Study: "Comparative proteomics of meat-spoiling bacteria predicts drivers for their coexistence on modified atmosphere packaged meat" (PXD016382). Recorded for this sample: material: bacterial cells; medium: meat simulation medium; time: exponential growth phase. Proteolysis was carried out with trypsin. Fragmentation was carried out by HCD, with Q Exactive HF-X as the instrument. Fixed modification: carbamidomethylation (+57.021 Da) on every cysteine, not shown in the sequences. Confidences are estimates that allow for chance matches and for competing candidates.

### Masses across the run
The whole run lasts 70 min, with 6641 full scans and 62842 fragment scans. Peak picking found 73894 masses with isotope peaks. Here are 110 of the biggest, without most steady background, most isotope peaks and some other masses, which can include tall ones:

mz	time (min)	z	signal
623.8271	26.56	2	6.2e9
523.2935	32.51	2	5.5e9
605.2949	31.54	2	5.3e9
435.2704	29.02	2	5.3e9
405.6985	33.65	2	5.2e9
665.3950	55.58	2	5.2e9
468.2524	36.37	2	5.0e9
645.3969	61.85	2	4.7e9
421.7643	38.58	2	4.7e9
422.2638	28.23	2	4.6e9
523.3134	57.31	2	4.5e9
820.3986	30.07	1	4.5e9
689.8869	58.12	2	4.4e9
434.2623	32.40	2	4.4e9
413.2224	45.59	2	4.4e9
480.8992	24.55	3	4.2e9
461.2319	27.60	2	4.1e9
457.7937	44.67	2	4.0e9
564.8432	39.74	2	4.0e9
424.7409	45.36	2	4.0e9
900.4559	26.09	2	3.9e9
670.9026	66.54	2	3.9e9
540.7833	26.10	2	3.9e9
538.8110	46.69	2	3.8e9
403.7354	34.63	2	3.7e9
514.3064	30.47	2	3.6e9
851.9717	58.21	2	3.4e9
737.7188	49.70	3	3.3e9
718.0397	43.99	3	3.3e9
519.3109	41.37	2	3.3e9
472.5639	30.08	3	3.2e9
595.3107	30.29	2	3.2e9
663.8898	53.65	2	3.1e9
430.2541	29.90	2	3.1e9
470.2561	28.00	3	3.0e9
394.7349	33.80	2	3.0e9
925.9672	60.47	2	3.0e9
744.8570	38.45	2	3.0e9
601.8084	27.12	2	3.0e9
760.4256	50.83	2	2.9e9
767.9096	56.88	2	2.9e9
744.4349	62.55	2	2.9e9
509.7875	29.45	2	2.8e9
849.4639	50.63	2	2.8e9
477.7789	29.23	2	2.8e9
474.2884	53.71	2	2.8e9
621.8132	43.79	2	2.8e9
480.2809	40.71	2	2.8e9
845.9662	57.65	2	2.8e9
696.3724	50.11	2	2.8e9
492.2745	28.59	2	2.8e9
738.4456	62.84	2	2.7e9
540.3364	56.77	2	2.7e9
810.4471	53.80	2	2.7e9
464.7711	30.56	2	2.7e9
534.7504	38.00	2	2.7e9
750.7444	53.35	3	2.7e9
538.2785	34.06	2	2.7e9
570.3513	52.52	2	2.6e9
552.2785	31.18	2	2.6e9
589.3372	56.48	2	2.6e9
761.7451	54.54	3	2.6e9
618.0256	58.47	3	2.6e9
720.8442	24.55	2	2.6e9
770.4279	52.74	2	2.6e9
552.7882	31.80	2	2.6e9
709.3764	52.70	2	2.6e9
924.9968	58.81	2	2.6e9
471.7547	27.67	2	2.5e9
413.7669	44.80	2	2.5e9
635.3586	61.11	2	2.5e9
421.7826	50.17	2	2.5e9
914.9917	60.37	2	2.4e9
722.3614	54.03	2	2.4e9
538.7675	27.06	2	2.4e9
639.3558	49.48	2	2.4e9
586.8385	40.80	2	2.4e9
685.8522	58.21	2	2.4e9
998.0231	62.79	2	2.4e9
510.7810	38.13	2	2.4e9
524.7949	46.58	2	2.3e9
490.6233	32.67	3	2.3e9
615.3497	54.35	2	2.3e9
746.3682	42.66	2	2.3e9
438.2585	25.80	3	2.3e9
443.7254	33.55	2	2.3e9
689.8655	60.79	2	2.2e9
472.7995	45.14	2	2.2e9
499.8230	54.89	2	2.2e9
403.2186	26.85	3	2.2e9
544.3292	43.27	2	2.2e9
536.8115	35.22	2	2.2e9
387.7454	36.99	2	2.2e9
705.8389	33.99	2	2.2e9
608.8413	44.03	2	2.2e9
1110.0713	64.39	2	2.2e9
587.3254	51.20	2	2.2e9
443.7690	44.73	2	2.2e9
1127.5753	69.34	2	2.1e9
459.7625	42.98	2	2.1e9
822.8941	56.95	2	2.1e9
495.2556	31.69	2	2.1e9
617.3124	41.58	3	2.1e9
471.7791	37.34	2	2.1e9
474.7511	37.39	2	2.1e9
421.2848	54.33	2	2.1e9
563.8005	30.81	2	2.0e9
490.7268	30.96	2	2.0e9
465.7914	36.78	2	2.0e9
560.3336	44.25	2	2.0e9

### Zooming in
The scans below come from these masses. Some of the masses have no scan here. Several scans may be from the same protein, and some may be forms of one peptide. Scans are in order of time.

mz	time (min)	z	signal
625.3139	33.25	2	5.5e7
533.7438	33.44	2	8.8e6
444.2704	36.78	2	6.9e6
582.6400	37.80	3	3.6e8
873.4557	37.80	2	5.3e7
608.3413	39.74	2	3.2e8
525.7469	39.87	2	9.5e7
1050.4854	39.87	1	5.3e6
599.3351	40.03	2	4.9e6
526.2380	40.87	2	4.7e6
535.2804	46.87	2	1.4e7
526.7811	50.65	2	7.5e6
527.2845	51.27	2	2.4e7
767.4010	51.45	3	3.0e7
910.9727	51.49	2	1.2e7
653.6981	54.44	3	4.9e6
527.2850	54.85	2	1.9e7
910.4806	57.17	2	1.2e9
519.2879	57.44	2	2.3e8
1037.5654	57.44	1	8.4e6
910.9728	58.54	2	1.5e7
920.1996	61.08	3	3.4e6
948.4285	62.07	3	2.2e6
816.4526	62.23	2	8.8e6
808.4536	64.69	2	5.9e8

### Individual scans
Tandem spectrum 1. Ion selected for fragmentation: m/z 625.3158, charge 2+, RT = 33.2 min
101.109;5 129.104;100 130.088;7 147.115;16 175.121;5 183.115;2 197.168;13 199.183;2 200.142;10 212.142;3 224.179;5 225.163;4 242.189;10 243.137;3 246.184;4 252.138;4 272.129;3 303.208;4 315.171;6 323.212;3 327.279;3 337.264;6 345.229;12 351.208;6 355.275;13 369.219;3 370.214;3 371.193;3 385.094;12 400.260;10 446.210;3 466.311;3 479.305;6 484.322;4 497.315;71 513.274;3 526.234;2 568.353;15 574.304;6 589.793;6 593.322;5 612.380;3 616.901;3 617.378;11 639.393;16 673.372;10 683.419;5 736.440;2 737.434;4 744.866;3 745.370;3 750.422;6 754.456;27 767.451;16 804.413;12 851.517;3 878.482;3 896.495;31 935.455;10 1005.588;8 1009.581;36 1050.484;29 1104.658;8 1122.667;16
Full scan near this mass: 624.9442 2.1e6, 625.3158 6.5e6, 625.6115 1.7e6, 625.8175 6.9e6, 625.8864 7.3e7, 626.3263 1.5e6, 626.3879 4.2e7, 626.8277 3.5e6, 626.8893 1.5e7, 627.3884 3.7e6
Rank 1: AKDMMVNDGIR - 99%
Fragment assignments: {"y1": 175.121, "y3": 345.229, "y5": 574.304, "y6": 673.372, "y7": 804.413, "y8": 935.455, "y9": 1050.484, "y10 2+": 589.793, "b2": 200.142, "b3": 315.171, "b4": 446.210, "b2-NH3": 183.115, "imm K": 101.109}

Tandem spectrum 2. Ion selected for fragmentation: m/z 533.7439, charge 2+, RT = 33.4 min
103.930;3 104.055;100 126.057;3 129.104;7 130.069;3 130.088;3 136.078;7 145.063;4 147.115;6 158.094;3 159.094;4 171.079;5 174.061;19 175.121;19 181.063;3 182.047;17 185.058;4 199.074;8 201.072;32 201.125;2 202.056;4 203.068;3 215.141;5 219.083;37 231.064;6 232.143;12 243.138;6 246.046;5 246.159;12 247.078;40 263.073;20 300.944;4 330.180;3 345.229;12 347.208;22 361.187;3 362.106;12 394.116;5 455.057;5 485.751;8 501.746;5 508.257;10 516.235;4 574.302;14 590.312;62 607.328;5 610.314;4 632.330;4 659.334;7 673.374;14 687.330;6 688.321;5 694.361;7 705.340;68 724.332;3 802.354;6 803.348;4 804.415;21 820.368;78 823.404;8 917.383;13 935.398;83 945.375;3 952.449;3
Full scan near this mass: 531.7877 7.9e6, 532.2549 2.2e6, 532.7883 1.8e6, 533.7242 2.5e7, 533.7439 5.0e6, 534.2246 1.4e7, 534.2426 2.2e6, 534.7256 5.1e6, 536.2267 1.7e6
Compared with scan 1, this peptide measures about 183.14 Da lighter. Shared peaks include that scan's y1, y3, y5, y6 and y7. Moved by the same mass: that scan's b4 to 263.073 (b2 here).
Rank 1: DM(ox)MVNDGIR - 98%
Fragment assignments: {"y1": 175.121, "y3": 345.229, "y5": 574.302, "y6": 673.374, "y7": 804.415, "b2": 263.073, "b3": 394.116, "y1-NH3": 158.094, "b2-CH4SO": 199.074, "prec-CH4SO 2+": 501.746, "imm M": 104.055}

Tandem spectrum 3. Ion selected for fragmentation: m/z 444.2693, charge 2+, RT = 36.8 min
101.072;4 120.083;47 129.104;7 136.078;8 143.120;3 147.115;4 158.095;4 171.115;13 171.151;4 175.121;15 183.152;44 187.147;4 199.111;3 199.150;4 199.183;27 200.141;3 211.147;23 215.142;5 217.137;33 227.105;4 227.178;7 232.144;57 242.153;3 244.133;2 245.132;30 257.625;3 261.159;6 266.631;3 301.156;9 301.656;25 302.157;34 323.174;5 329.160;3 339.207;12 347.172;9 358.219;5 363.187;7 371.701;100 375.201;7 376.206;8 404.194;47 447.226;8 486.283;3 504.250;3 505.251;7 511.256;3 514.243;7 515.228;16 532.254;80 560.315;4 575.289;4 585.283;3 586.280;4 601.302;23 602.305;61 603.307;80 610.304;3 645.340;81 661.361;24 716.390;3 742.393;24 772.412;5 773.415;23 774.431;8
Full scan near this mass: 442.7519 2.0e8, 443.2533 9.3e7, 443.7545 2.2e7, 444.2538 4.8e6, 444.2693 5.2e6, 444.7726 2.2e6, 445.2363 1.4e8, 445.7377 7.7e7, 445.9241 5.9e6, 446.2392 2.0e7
Rank 1: LITLENGK - 45%; LITIENGK - 45%
The I/L forms fit the peaks equally well.
Fragment assignments for the leading candidate: {"y1": 147.115, "y4": 447.226, "y5": 560.315, "y6": 661.361, "b2": 227.178, "y1-H2O": 129.104, "y3-NH3": 301.156, "a2": 199.183}

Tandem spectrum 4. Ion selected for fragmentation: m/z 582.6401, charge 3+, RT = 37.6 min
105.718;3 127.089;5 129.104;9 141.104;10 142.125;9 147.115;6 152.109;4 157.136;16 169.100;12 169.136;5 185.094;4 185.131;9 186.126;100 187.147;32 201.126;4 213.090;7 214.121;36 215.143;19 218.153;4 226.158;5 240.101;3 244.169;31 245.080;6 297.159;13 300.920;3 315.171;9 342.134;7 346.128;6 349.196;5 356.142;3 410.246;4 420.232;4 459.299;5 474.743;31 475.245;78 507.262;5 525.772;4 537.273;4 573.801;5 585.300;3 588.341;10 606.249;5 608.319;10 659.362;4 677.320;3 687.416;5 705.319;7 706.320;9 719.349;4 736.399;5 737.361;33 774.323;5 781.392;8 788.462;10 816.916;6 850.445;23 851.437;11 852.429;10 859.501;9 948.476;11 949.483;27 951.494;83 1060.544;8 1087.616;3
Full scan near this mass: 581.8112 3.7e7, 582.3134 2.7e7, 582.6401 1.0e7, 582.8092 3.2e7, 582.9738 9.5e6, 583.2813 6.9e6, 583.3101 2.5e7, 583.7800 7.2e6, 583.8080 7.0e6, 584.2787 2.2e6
Rank 1: LADETEDLATVESKPK - 90%
Fragment assignments: {"y1": 147.115, "y2": 244.169, "y4": 459.299, "y5": 588.341, "y6": 687.416, "y7": 788.462, "y8": 859.501, "y10": 1087.616, "y12 2+": 659.362, "y14 2+": 781.392, "y15 2+": 816.916, "b2": 185.131, "b7": 774.323, "y1-H2O": 129.104, "y2-H2O": 226.158, "a2": 157.136}
Likely also present: NVTIETSAMAK/2 at m/z 582.81, with b2 214.121, y2 218.153, b3 315.171, y3 349.196, y4 420.232, y6 608.319, y7 737.361, y8 850.445, y9 951.494

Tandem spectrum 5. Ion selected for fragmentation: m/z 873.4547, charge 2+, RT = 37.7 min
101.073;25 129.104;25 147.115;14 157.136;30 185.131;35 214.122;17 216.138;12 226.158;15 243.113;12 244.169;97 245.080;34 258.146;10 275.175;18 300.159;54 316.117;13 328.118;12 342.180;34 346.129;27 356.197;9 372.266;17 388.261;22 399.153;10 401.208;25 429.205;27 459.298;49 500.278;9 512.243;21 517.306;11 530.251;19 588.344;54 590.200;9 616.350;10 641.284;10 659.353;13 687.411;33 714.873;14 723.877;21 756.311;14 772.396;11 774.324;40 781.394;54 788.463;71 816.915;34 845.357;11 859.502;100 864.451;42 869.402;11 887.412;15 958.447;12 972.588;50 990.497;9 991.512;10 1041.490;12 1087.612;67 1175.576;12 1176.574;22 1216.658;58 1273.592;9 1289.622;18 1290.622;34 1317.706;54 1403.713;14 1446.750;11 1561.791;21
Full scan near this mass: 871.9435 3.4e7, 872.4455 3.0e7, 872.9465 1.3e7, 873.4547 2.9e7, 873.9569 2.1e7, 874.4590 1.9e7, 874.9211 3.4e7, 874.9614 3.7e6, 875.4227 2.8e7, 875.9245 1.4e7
The same neutral mass as scan 4, at another charge and at about the same time. Shared peaks include scan 4's y5, y6, y7, y8, y10, y12 2+, y14 2+ and y15 2+.
Rank 1: LADETEDLATVESKPK - 99%
Fragment assignments: {"y1": 147.115, "y2": 244.169, "y3": 372.266, "y4": 459.298, "y5": 588.344, "y6": 687.411, "y7": 788.463, "y8": 859.502, "y9": 972.588, "y10": 1087.612, "y11": 1216.658, "y12": 1317.706, "y12 2+": 659.353, "y13": 1446.750, "y13 2+": 723.877, "y14": 1561.791, "y14 2+": 781.394, "y15 2+": 816.915, "b2": 185.131, "b3": 300.159, "b4": 429.205, "b5": 530.251, "b7": 774.324, "b8": 887.412, "b9": 958.447, "y1-H2O": 129.104, "y2-H2O": 226.158, "y13-H2O 2+": 714.873, "y14-H2O 2+": 772.396, "b5-H2O": 512.243, "b6-H2O": 641.284, "b7-H2O": 756.311, "b8-H2O": 869.402, "b10-H2O": 1041.490, "a2": 157.136, "a4": 401.208, "prec-H2O 2+": 864.451, "int(SK)": 216.138, "int(DE)": 245.080, "int(ADE)": 316.117, "int(DET-H2O)": 328.118, "int(DET)": 346.129}

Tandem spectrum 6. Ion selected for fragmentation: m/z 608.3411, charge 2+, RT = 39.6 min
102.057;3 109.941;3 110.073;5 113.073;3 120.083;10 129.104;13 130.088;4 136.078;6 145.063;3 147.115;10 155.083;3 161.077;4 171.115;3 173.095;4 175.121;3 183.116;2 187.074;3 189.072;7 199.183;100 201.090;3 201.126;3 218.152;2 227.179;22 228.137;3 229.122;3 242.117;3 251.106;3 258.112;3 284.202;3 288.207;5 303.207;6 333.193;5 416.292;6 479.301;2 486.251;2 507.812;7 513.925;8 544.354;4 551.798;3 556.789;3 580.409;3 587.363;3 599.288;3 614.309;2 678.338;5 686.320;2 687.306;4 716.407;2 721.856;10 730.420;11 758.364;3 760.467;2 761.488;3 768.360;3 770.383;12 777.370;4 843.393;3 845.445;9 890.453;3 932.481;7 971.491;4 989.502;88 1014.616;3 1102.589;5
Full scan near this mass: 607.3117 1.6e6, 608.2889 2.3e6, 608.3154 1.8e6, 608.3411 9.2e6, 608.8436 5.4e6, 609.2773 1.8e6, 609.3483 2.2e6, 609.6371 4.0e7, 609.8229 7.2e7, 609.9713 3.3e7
Rank 1: LIGSDGEQLGVK - 99%
Fragment assignments: {"y1": 147.115, "y3": 303.207, "y4": 416.292, "y5": 544.354, "y7": 730.420, "y8": 845.445, "y9": 932.481, "y10": 989.502, "y11": 1102.589, "y11 2+": 551.798, "b2": 227.179, "b3": 284.202, "y1-H2O": 129.104, "y1-NH3": 130.088, "y10-H2O": 971.491, "y10-H2O 2+": 486.251, "a2": 199.183, "int(GS)": 145.063, "int(IG)": 171.115, "int(GE)": 187.074, "int(EQ)": 258.112, "imm E": 102.057}

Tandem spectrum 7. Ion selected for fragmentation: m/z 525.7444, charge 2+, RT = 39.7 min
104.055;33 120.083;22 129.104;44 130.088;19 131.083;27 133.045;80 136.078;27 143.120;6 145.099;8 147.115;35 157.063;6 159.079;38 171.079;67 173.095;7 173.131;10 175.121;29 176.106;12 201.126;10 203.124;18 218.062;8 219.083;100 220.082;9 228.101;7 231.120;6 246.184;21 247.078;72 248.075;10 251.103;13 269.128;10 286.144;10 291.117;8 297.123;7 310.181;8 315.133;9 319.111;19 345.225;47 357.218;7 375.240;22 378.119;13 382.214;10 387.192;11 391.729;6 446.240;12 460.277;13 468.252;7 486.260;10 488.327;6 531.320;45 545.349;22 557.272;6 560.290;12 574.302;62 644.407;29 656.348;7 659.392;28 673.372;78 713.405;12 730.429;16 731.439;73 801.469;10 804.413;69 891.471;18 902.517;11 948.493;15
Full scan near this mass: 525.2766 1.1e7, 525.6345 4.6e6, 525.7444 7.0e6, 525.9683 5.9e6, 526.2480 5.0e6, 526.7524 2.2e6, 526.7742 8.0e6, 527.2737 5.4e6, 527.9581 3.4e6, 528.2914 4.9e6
Relative to scan 2, this peptide measures about 16.00 Da lighter. Shared peaks include that scan's y1, y3, y5, y6 and y7. Shifted by that mass: scan 2's b2 to 247.078, b3 to 378.119.
Rank 1: DMMVNDGIR - 98%
Fragment assignments: {"y1": 175.121, "y3": 345.225, "y5": 574.302, "y6": 673.372, "y7": 804.413, "b2": 247.078, "b3": 378.119, "y5-NH3": 557.272, "y6-NH3": 656.348, "a2": 219.083, "int(DGI)": 286.144, "imm M": 104.055}
Likely also present: KYPNGITAANGLTVR/3 at m/z 525.63, with y3 375.240, y4 488.327, y5 545.349, b5 560.290, y6 659.392, y7 730.429, y8 801.469, y9 902.517

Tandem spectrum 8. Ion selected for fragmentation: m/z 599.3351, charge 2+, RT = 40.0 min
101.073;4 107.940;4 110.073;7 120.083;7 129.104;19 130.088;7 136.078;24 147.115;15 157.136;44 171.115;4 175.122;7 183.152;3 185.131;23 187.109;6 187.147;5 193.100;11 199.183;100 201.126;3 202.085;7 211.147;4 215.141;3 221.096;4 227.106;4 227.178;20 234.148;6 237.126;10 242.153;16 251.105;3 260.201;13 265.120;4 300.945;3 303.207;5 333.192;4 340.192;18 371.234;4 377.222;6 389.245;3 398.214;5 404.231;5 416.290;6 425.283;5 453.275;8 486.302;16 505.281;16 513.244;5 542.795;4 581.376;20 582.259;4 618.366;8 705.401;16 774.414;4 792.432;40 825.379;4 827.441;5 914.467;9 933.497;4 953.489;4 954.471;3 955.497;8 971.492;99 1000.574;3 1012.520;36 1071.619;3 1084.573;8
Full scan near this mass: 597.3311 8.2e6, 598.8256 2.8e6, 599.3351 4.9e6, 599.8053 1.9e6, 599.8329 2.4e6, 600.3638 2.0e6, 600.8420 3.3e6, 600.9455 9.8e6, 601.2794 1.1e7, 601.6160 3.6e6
Compared with scan 6, the neutral mass is about 18.01 Da lighter. Recurring here: scan 6's b2, y1, y3 and y4. Shifted by that mass, divided by the ion's charge: scan 6's y8 to 827.441, y9 to 914.467, y10 to 971.492, y11 to 1084.573, y11 2+ to 542.795.
Rank 1: LIGSD(-h2o)GEQLGVK - 60%; LIGSDGE(-h2o)QLGVK - 30%
Same sequence; the site is what is uncertain.
Fragment assignments for the leading candidate: {"y1": 147.115, "y3": 303.207, "y4": 416.290, "y8": 827.441, "y9": 914.467, "y10": 971.492, "y11": 1084.573, "y11 2+": 542.795, "b2": 227.178, "b4": 371.234, "y1-H2O": 129.104, "y1-NH3": 130.088, "y10-H2O": 953.489, "y10-NH3": 954.471, "a2": 199.183, "imm Q": 101.073}

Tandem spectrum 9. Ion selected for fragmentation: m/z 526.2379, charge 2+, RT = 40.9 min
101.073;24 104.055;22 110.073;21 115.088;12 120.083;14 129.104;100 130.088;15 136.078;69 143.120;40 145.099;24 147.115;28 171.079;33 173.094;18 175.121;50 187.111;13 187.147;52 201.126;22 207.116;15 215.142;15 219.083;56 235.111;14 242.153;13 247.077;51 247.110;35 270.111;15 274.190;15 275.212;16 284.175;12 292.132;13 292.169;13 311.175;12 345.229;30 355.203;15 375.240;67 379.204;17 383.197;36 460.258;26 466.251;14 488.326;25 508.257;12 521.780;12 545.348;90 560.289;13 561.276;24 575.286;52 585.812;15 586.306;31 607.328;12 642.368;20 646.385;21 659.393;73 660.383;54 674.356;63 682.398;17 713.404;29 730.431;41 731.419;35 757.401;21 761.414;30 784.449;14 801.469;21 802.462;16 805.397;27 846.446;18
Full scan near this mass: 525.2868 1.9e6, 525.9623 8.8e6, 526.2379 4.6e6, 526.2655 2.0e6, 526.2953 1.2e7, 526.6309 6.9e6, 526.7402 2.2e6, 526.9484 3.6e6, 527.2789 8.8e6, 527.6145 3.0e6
Compared with scan 7, this peptide measures about 0.99 Da heavier. The peaks in common include that scan's b2, y1 and y3. Moved by the same mass: that scan's y5 to 575.286, y6 to 674.356, y7 to 805.397.
Rank 1: DMMVN(deam)DGIR - 99%
Fragment assignments: {"y1": 175.121, "y3": 345.229, "y4": 460.258, "y5": 575.286, "y6": 674.356, "y7": 805.397, "b2": 247.077, "a2": 219.083, "imm M": 104.055}

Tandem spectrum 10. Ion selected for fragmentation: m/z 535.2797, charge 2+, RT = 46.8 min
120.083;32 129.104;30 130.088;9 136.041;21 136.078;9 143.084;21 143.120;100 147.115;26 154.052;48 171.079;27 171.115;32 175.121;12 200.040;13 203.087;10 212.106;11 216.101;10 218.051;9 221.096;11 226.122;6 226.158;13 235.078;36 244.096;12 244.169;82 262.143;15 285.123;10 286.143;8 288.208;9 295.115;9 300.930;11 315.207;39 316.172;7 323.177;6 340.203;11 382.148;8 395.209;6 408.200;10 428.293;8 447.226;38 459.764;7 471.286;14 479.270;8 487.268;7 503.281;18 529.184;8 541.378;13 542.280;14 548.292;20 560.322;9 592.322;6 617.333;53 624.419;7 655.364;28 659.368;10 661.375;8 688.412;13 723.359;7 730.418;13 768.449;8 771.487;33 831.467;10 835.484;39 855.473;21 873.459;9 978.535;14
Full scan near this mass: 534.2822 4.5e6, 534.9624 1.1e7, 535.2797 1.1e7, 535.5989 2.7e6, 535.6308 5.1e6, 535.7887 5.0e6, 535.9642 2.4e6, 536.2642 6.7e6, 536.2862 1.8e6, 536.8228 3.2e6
Rank 1: SM(ox)FM(ox)LLAPK - 99%
Fragment assignments: {"y1": 147.115, "y2": 244.169, "y3": 315.207, "y4": 428.293, "y5": 541.378, "y6": 688.412, "y7": 835.484, "b2": 235.078, "b3": 382.148, "b4": 529.184, "y1-H2O": 129.104, "y1-NH3": 130.088, "y2-H2O": 226.158, "y6-CH4SO": 624.419, "y7-CH4SO": 771.487, "b2-CH4SO": 171.079, "prec-CH4SO 2+": 503.281, "int(FM(ox)L)": 408.200, "imm F": 120.083}
Likely also present: GIDPNKFTIGIGQDK/3 at m/z 534.96, with b2 171.115, y2 262.143, b3 286.143, y4 447.226, y6 617.333, y7 730.418, y8 831.467, b8 873.459, y9 978.535

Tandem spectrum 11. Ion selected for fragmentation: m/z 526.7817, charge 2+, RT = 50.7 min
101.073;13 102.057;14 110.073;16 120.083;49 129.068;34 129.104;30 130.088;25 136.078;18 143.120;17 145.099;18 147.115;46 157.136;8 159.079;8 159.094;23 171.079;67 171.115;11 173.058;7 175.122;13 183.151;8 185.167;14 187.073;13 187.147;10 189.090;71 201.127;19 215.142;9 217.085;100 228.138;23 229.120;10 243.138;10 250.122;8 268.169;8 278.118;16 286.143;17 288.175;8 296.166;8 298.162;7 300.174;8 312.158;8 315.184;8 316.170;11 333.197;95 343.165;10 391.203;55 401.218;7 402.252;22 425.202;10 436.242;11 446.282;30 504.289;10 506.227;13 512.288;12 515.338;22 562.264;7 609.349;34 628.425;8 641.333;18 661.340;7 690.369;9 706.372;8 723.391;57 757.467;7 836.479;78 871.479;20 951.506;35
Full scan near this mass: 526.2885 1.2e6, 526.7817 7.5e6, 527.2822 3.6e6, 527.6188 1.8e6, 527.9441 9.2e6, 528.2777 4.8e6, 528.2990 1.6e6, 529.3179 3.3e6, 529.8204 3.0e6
Rank 1: TDLNYLWK - 99%
Fragment assignments: {"y1": 147.115, "y2": 333.197, "y3": 446.282, "y4": 609.349, "y5": 723.391, "y6": 836.479, "y7": 951.506, "b2": 217.085, "y1-H2O": 129.104, "y1-NH3": 130.088, "y2-H2O": 315.184, "y2-NH3": 316.170, "y5-NH3": 706.372, "b3-H2O": 312.158, "a2": 189.090, "int(DL-CO)": 201.127, "int(LN)": 228.138, "int(DL)": 229.120, "int(NY-CO)": 250.122, "int(NY)": 278.118, "int(LW)": 300.174, "int(DLN)": 343.165, "int(LNY)": 391.203, "int(LNYL)": 504.289, "imm Y": 136.078, "imm W": 159.094}

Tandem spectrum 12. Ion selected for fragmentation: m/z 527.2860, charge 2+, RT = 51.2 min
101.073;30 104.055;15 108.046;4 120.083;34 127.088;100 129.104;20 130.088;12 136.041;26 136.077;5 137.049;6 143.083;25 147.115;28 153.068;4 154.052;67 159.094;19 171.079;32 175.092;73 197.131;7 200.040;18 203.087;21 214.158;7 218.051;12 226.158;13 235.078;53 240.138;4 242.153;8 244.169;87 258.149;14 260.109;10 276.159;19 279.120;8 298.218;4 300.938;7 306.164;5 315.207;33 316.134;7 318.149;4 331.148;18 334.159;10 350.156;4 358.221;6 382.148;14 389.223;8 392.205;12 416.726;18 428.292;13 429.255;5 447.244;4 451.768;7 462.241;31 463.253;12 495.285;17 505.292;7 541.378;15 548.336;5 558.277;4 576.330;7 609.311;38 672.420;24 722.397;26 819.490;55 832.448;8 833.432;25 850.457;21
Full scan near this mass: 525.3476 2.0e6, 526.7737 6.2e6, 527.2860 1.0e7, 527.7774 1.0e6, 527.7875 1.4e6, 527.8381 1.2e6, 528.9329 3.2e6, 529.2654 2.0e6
Relative to scan 10, the neutral mass is about 15.99 Da lighter. Recurring here: scan 10's b2, b3, y1, y2, y3, y4 and y5. Shifted by that mass: scan 10's y6 to 672.420, y7 to 819.490.
Rank 1: SM(ox)FMLLAPK - 99%
Fragment assignments: {"y1": 147.115, "y2": 244.169, "y3": 315.207, "y4": 428.292, "y5": 541.378, "y6": 672.420, "y7": 819.490, "b2": 235.078, "b3": 382.148, "y1-H2O": 129.104, "y1-NH3": 130.088, "y2-H2O": 226.158, "b2-CH4SO": 171.079, "b3-CH4SO": 318.149, "prec-CH4SO 2+": 495.285, "int(LLA)": 298.218, "int(MLL)": 358.221, "int(FML)": 392.205, "int(MLLA)": 429.255, "int(FMLL)": 505.292, "imm M": 104.055, "imm F": 120.083}

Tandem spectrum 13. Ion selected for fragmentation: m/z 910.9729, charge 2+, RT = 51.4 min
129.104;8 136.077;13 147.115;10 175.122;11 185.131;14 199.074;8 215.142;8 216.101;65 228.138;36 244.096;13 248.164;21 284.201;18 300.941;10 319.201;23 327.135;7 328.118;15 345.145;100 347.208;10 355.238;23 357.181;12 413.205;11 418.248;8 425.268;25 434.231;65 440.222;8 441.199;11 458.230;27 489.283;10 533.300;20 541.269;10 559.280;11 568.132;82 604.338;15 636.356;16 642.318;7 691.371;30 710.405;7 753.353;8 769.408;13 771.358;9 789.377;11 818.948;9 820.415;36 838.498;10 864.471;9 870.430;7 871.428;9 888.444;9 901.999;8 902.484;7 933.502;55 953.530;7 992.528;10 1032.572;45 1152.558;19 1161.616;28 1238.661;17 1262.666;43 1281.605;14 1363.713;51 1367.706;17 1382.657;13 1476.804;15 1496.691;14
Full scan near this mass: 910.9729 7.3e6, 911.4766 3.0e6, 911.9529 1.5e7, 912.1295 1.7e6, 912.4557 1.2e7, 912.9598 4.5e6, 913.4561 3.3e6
Rank 1: TNELTTEVIESAVN(deam)ATK - 99%
Fragment assignments: {"y1": 147.115, "y2": 248.164, "y3": 319.201, "y4": 434.231, "y5": 533.300, "y6": 604.338, "y7": 691.371, "y8": 820.415, "y9": 933.502, "y10": 1032.572, "y11": 1161.616, "y12": 1262.666, "y13": 1363.713, "y14": 1476.804, "b2": 216.101, "b3": 345.145, "b4": 458.230, "b5": 559.280, "b7": 789.377, "b8": 888.444, "y1-H2O": 129.104, "b2-NH3": 199.074, "b3-H2O": 327.135, "b3-NH3": 328.118, "b4-H2O": 440.222, "b4-NH3": 441.199, "b5-H2O": 541.269, "b6-H2O": 642.318, "b7-H2O": 771.358, "b8-H2O": 870.430, "int(LT)": 215.142, "int(NE)": 244.096, "int(NEL)": 357.181}

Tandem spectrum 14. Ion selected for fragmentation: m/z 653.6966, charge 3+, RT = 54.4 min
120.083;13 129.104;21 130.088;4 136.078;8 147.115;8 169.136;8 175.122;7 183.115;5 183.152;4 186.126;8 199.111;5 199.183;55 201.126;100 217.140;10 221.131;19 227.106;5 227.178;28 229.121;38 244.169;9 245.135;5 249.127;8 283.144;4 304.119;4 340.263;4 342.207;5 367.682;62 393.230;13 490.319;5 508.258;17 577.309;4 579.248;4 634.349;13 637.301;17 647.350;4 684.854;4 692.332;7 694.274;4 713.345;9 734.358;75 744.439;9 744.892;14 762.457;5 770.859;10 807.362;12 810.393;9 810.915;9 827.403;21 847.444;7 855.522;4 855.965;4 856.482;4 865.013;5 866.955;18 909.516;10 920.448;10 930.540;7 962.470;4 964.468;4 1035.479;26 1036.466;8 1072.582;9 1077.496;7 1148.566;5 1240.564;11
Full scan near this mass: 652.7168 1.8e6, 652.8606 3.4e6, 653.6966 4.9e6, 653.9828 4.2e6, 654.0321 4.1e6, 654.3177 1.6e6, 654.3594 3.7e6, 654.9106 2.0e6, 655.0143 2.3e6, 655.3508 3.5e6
Rank 1: LILMSTDLYFKPTTSTK - 90%
Fragment assignments: {"y1": 147.115, "y6": 634.349, "y8": 909.516, "y9": 1072.582, "y13 2+": 744.892, "y15 2+": 866.955, "b2": 227.178, "b3": 340.263, "y1-H2O": 129.104, "y1-NH3": 130.088, "y7-H2O": 744.439, "a2": 199.183, "int(STD)": 304.119, "imm F": 120.083, "imm Y": 136.078}

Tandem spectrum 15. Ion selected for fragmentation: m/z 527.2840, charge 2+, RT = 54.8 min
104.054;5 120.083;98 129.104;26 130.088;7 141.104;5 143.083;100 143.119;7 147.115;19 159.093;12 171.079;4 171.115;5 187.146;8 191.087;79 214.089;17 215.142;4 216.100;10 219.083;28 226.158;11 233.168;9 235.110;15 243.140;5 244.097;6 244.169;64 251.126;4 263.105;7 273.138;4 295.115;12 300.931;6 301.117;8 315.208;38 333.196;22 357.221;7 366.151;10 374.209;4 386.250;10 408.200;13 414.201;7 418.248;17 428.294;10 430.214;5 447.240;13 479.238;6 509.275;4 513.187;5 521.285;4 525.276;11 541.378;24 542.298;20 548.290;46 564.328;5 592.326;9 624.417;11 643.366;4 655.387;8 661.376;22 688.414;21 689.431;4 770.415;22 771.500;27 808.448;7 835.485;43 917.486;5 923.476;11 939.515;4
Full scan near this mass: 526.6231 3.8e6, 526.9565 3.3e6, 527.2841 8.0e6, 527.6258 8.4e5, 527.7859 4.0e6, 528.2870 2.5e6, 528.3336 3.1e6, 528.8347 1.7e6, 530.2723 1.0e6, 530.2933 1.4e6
The same precursor as scan 12, but 4 min later. A modification may sit on another residue here, which would move the fragments between the two sites. The peaks in common include scan 12's y1, y2, y3, y4 and y5.
Rank 1: SMFM(ox)LLAPK - 99%
Fragment assignments: {"y1": 147.115, "y2": 244.169, "y3": 315.208, "y4": 428.294, "y5": 541.378, "y6": 688.414, "y7": 835.485, "y7 2+": 418.248, "b2": 219.083, "b3": 366.151, "b4": 513.187, "y1-H2O": 129.104, "y1-NH3": 130.088, "y2-H2O": 226.158, "y6-CH4SO": 624.417, "y7-CH4SO 2+": 386.250, "a2": 191.087, "int(FM(ox))": 295.115, "int(FM(ox)L)": 408.200, "int(FM(ox)LL)": 521.285, "imm M": 104.054, "imm F": 120.083}
Likely also present: KIDQGIDFLTNWK/3 at m/z 526.62, with y2 333.196, b3 357.221, y3 447.240, b5 542.298, y4 548.290, b6 655.387, y5 661.376, b7 770.415, y6 808.448, b8 917.486, y7 923.476

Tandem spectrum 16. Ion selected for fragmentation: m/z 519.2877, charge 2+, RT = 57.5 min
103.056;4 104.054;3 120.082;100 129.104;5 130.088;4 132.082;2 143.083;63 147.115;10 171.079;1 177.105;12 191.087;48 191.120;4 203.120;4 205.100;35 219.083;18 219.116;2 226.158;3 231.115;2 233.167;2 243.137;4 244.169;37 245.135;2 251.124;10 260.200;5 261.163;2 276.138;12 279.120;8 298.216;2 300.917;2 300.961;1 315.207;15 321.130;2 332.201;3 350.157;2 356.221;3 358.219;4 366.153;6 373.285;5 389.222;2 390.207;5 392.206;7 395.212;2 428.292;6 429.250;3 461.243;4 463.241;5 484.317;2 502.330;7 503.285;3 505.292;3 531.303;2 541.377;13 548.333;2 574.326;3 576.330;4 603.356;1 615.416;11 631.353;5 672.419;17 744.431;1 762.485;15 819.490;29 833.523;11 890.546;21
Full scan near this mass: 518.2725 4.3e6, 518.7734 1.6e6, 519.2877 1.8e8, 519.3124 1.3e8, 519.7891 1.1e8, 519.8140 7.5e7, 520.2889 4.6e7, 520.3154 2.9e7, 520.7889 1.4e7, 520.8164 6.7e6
Compared with scan 15, the neutral mass is about 15.99 Da lighter. Recurring here: scan 15's b2, b3, y1, y2, y3, y4 and y5. Shifted by that mass: scan 15's y6 to 672.419, y7 to 819.490.
Rank 1: SMFMLLAPK - 99%
Fragment assignments: {"y1": 147.115, "y2": 244.169, "y3": 315.207, "y4": 428.292, "y5": 541.377, "y6": 672.419, "y7": 819.490, "b2": 219.083, "b3": 366.153, "y1-H2O": 129.104, "y1-NH3": 130.088, "y2-H2O": 226.158, "a2": 191.087, "int(ML)": 245.135, "int(MF-CO)": 251.124, "int(MF)": 279.120, "int(LLA)": 298.216, "int(MLL)": 358.219, "int(FML)": 392.206, "int(FMLL)": 505.292, "imm M": 104.054, "imm F": 120.082}
Likely also present: FGAFIEIIK/2 at m/z 519.31, with b2 205.100, y2 260.200, b3 276.138, y3 373.285, y4 502.330, y5 615.416, y6 762.485, y7 833.523, y8 890.546

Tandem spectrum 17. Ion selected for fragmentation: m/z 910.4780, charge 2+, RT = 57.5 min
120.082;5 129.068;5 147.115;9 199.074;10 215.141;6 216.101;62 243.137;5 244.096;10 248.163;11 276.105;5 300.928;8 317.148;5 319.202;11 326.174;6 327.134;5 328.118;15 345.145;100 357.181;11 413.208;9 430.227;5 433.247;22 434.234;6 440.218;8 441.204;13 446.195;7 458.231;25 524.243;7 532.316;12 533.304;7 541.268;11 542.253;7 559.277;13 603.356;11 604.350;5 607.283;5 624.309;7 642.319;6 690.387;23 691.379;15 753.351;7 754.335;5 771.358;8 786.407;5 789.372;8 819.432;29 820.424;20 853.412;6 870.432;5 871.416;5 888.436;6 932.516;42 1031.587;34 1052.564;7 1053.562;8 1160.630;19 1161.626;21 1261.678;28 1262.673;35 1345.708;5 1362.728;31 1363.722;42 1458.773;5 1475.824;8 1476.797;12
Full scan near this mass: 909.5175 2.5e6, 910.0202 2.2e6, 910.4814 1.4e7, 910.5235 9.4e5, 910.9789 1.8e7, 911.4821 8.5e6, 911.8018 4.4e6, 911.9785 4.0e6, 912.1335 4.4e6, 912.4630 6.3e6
Relative to scan 13, the neutral mass is about 0.99 Da lighter. Shared peaks include that scan's b3, b4, b5, b7, b8, y1, y2 and y3. Shifted by that mass: that scan's y4 to 433.247, y5 to 532.316, y6 to 603.356, y7 to 690.387, y8 to 819.432.
Rank 1: TNELTTEVIESAVNATK - 99%
Fragment assignments: {"y1": 147.115, "y2": 248.163, "y3": 319.202, "y4": 433.247, "y5": 532.316, "y6": 603.356, "y7": 690.387, "y8": 819.432, "y9": 932.516, "y10": 1031.587, "y11": 1160.630, "y12": 1261.678, "y13": 1362.728, "y14": 1475.824, "b2": 216.101, "b3": 345.145, "b4": 458.231, "b5": 559.277, "b7": 789.372, "b8": 888.436, "y13-NH3": 1345.708, "b2-NH3": 199.074, "b3-H2O": 327.134, "b3-NH3": 328.118, "b4-H2O": 440.218, "b4-NH3": 441.204, "b5-H2O": 541.268, "b5-NH3": 542.253, "b6-H2O": 642.319, "b7-H2O": 771.358, "b8-H2O": 870.432, "b8-NH3": 871.416, "a3": 317.148, "int(LT)": 215.141, "int(EL)": 243.137, "int(NE)": 244.096, "int(NEL)": 357.181, "y11 isotope": 1161.626, "y12 isotope": 1262.673, "y13 isotope": 1363.722}

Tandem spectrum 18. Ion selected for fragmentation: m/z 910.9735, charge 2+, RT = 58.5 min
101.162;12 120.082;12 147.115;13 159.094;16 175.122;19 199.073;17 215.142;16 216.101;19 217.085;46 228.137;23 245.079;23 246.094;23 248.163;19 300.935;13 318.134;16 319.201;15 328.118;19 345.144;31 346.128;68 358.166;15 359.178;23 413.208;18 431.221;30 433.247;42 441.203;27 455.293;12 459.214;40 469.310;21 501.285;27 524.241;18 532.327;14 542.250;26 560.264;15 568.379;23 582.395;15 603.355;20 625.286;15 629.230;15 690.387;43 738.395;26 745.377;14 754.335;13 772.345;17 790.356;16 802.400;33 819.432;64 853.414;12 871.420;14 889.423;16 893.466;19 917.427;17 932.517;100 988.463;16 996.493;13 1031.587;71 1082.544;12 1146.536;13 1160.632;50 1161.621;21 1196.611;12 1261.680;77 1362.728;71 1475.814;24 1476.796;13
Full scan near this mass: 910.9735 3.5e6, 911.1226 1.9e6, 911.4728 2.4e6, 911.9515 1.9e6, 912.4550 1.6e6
The same precursor as scan 13, but 7 min later. A modification may sit on another residue here, which would move the fragments between the two sites. The peaks in common include scan 13's y1, y2 and y3.
Rank 1: TN(deam)ELTTEVIESAVNATK - 95%
Fragment assignments: {"y1": 147.115, "y2": 248.163, "y3": 319.201, "y4": 433.247, "y6": 603.355, "y7": 690.387, "y8": 819.432, "y9": 932.517, "y10": 1031.587, "y11": 1160.632, "y12": 1261.680, "y13": 1362.728, "y14": 1475.814, "b2": 217.085, "b3": 346.128, "b4": 459.214, "b5": 560.264, "b7": 790.356, "b8": 889.423, "y8-NH3": 802.400, "b2-H2O": 199.073, "b3-H2O": 328.118, "b4-H2O": 441.203, "b5-H2O": 542.250, "b7-H2O": 772.345, "b8-H2O": 871.420, "a3": 318.134, "a4": 431.221, "int(LT)": 215.142, "int(N(deam)E)": 245.079, "int(N(deam)EL)": 358.166}

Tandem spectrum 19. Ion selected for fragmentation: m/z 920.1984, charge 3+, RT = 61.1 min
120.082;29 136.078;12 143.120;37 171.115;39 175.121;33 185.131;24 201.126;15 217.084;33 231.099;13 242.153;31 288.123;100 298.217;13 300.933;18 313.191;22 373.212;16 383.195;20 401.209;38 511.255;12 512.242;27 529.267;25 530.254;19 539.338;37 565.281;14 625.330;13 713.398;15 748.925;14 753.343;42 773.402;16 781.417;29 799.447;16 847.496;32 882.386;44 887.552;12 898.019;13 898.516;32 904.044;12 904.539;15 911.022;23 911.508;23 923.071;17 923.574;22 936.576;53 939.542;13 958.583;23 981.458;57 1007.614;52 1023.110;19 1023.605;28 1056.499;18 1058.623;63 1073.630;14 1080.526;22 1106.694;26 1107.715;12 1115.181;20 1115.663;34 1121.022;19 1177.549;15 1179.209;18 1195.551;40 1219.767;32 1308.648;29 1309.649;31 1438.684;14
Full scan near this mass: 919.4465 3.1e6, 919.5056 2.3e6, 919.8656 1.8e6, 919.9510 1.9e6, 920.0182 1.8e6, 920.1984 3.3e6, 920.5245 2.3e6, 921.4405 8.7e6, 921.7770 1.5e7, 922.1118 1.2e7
Rank 1: SEALQIAEAANLDLVLVAPTAKPPVAR with an M+1 precursor - 90%
Fragment assignments: {"y1": 175.121, "y5": 539.338, "y9": 936.576, "y10": 1007.614, "y12": 1219.767, "y17 2+": 887.552, "y18 2+": 923.071, "y19 2+": 958.583, "y20 2+": 1023.110, "y21 2+": 1058.623, "b2": 217.084, "b3": 288.123, "b4": 401.209, "b5": 529.267, "b7": 713.398, "b4-H2O": 383.195, "b5-H2O": 511.255, "b5-NH3": 512.242, "b6-NH3": 625.330, "b13-NH3": 1309.649, "a4": 373.212, "int(ALQ)": 313.191, "y18 2+ isotope": 923.574, "y20 2+ isotope": 1023.605}

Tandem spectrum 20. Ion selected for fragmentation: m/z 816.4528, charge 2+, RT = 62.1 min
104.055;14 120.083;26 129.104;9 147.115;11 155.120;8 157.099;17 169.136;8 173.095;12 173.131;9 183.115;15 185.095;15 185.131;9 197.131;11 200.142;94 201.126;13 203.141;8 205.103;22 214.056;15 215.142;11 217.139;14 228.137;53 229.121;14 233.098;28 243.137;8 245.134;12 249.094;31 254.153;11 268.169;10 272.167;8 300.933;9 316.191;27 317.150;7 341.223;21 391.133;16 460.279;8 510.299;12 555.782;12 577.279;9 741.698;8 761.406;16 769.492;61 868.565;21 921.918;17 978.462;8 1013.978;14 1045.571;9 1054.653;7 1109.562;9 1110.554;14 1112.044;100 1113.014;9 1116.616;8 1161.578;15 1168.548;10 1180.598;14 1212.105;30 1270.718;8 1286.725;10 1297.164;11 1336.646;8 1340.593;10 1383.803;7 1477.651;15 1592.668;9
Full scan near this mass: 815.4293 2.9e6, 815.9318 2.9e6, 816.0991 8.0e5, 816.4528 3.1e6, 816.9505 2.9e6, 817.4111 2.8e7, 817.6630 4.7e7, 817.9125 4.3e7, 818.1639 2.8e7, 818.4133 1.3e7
Rank 1: TM(ox)IDTWVPVIEAIK - 90%
Fragment assignments: {"y1": 147.115, "y4": 460.279, "y7": 769.492, "y8": 868.565, "y9": 1054.653, "y11": 1270.718, "y12": 1383.803, "b2": 249.094, "y1-H2O": 129.104, "b2-CH4SO": 185.095, "imm M": 104.055}
Likely also present: NLIDSMGITVPVALHLDHGDYEDALECIR/4 at m/z 817.41, with b2 228.137, b3 341.223, y6 761.406, y9 1168.548, y11 1340.593, y12 1477.651

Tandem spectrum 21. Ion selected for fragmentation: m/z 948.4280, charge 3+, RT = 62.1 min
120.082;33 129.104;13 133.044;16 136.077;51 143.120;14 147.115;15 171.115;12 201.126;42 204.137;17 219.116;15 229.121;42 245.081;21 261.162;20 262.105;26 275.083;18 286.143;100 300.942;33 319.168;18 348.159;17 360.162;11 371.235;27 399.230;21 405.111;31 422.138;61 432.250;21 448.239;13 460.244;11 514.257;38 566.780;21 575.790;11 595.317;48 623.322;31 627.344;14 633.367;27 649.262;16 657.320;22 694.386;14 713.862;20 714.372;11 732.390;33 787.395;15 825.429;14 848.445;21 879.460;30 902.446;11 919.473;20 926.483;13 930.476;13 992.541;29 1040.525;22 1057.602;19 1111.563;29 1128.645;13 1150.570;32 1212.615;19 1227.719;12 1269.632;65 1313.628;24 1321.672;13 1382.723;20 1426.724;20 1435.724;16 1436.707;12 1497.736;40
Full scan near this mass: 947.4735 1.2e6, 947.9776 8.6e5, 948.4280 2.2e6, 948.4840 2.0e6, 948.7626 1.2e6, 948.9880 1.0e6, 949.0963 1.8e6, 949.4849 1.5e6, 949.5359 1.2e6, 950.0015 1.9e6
Rank 1: SIGHIDPGAASSGYLFETMMEAGVCNE - 90%
Fragment assignments: {"y2": 262.105, "y3": 422.138, "y6": 649.262, "b2": 201.126, "b6": 623.322, "b9": 848.445, "b10": 919.473, "b10 2+": 460.244, "b13": 1150.570, "b13 2+": 575.790, "b14": 1313.628, "b14 2+": 657.320, "b15": 1426.724, "b15 2+": 713.862, "b16 2+": 787.395, "b18 2+": 902.446, "y2-NH3": 245.081, "y3-NH3": 405.111, "b13-H2O 2+": 566.780, "imm F": 120.082, "imm C(cam)": 133.044, "imm Y": 136.077}

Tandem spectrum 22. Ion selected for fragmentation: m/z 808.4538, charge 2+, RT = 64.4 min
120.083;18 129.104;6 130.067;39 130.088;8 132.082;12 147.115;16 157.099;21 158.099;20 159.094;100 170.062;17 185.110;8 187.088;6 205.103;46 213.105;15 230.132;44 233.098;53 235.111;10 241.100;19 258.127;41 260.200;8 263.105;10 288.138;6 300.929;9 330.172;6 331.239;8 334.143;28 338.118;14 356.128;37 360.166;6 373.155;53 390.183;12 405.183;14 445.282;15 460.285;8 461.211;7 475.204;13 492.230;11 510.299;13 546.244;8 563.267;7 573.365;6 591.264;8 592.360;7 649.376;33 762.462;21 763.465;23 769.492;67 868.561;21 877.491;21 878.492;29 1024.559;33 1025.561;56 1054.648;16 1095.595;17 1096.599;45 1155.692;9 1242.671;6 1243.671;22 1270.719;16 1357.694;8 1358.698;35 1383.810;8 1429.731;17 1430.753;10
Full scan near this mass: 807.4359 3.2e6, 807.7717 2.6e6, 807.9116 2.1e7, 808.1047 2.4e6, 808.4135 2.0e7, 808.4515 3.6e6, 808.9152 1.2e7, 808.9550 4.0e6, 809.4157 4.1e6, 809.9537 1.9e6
Compared with scan 20, this peptide measures about 16.00 Da lighter. The peaks in common include scan 20's y1, y4, y7, y8, y9, y11 and y12. Shifted by that mass: that scan's b2 to 233.098.
Rank 1: TMIDTWVPVIEAIK - 99%
Fragment assignments: {"y1": 147.115, "y2": 260.200, "y3": 331.239, "y4": 460.285, "y5": 573.365, "y7": 769.492, "y8": 868.561, "y9": 1054.648, "y10": 1155.692, "y11": 1270.719, "y12": 1383.810, "b2": 233.098, "b4": 461.211, "y1-H2O": 129.104, "y1-NH3": 130.088, "a2": 205.103, "int(IDT)": 330.172, "int(MID)": 360.166, "int(PVIEA)": 510.299, "imm W": 159.094}

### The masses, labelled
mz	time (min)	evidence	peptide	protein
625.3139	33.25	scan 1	AKDMMVNDGIR	infC
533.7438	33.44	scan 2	DM(ox)MVNDGIR	infC
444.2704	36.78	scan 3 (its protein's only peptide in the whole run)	LITLENGK (I or L uncertain)	iolA (rests on one peptide)
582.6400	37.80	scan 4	LADETEDLATVESKPK	infC
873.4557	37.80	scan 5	LADETEDLATVESKPK	infC
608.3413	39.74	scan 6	LIGSDGEQLGVK	infC
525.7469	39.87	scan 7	DMMVNDGIR	infC
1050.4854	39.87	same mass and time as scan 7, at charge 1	DMMVNDGIR	infC
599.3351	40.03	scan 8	LIGSD(-h2o)GEQLGVK (site uncertain)	infC
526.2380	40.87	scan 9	DMMVN(deam)DGIR	infC
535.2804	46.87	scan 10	SM(ox)FM(ox)LLAPK	infC
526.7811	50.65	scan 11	TDLNYLWK	Uncharacterized protein (A0AAW9JTT9)
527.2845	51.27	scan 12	SM(ox)FMLLAPK	infC
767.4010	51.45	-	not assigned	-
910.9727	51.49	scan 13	TNELTTEVIESAVN(deam)ATK	dhaL
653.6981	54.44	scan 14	LILMSTDLYFKPTTSTK	Uncharacterized protein (A0AAW9JTT9)
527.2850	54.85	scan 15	SMFM(ox)LLAPK	infC
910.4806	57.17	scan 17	TNELTTEVIESAVNATK	dhaL
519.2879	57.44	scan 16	SMFMLLAPK	infC
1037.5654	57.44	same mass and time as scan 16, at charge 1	SMFMLLAPK	infC
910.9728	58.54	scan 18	TN(deam)ELTTEVIESAVNATK	dhaL
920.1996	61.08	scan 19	SEALQIAEAANLDLVLVAPTAKPPVAR with an M+1 precursor	infC
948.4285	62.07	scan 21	SIGHIDPGAASSGYLFETMMEAGVCNE	dhaL
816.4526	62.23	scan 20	TM(ox)IDTWVPVIEAIK	dhaL
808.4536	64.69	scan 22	TMIDTWVPVIEAIK	dhaL

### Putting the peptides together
- Scans 1, 2, 4, 5, 6, 7, 8, 9, 10, 12, 15, 16 and 19: 6 peptides of Translation initiation factor IF-3 (infC, A0AAW9JWW7). These scans cover residues 4-14, 20-31, 34-60, 142-157 and 162-170 of its 173 residues.
- Scans 11 and 14: 2 peptides of Uncharacterized protein (RAK27_05100, A0AAW9JTT9). These scans cover residues 2-9 and 122-138 of its 153 residues.
- Scans 13, 17, 18, 20, 21 and 22: 3 peptides of phosphoenolpyruvate--glycerone phosphotransferase (dhaL, A0AAW9K7H3). These scans cover residues 122-152 and 168-194 of its 194 residues.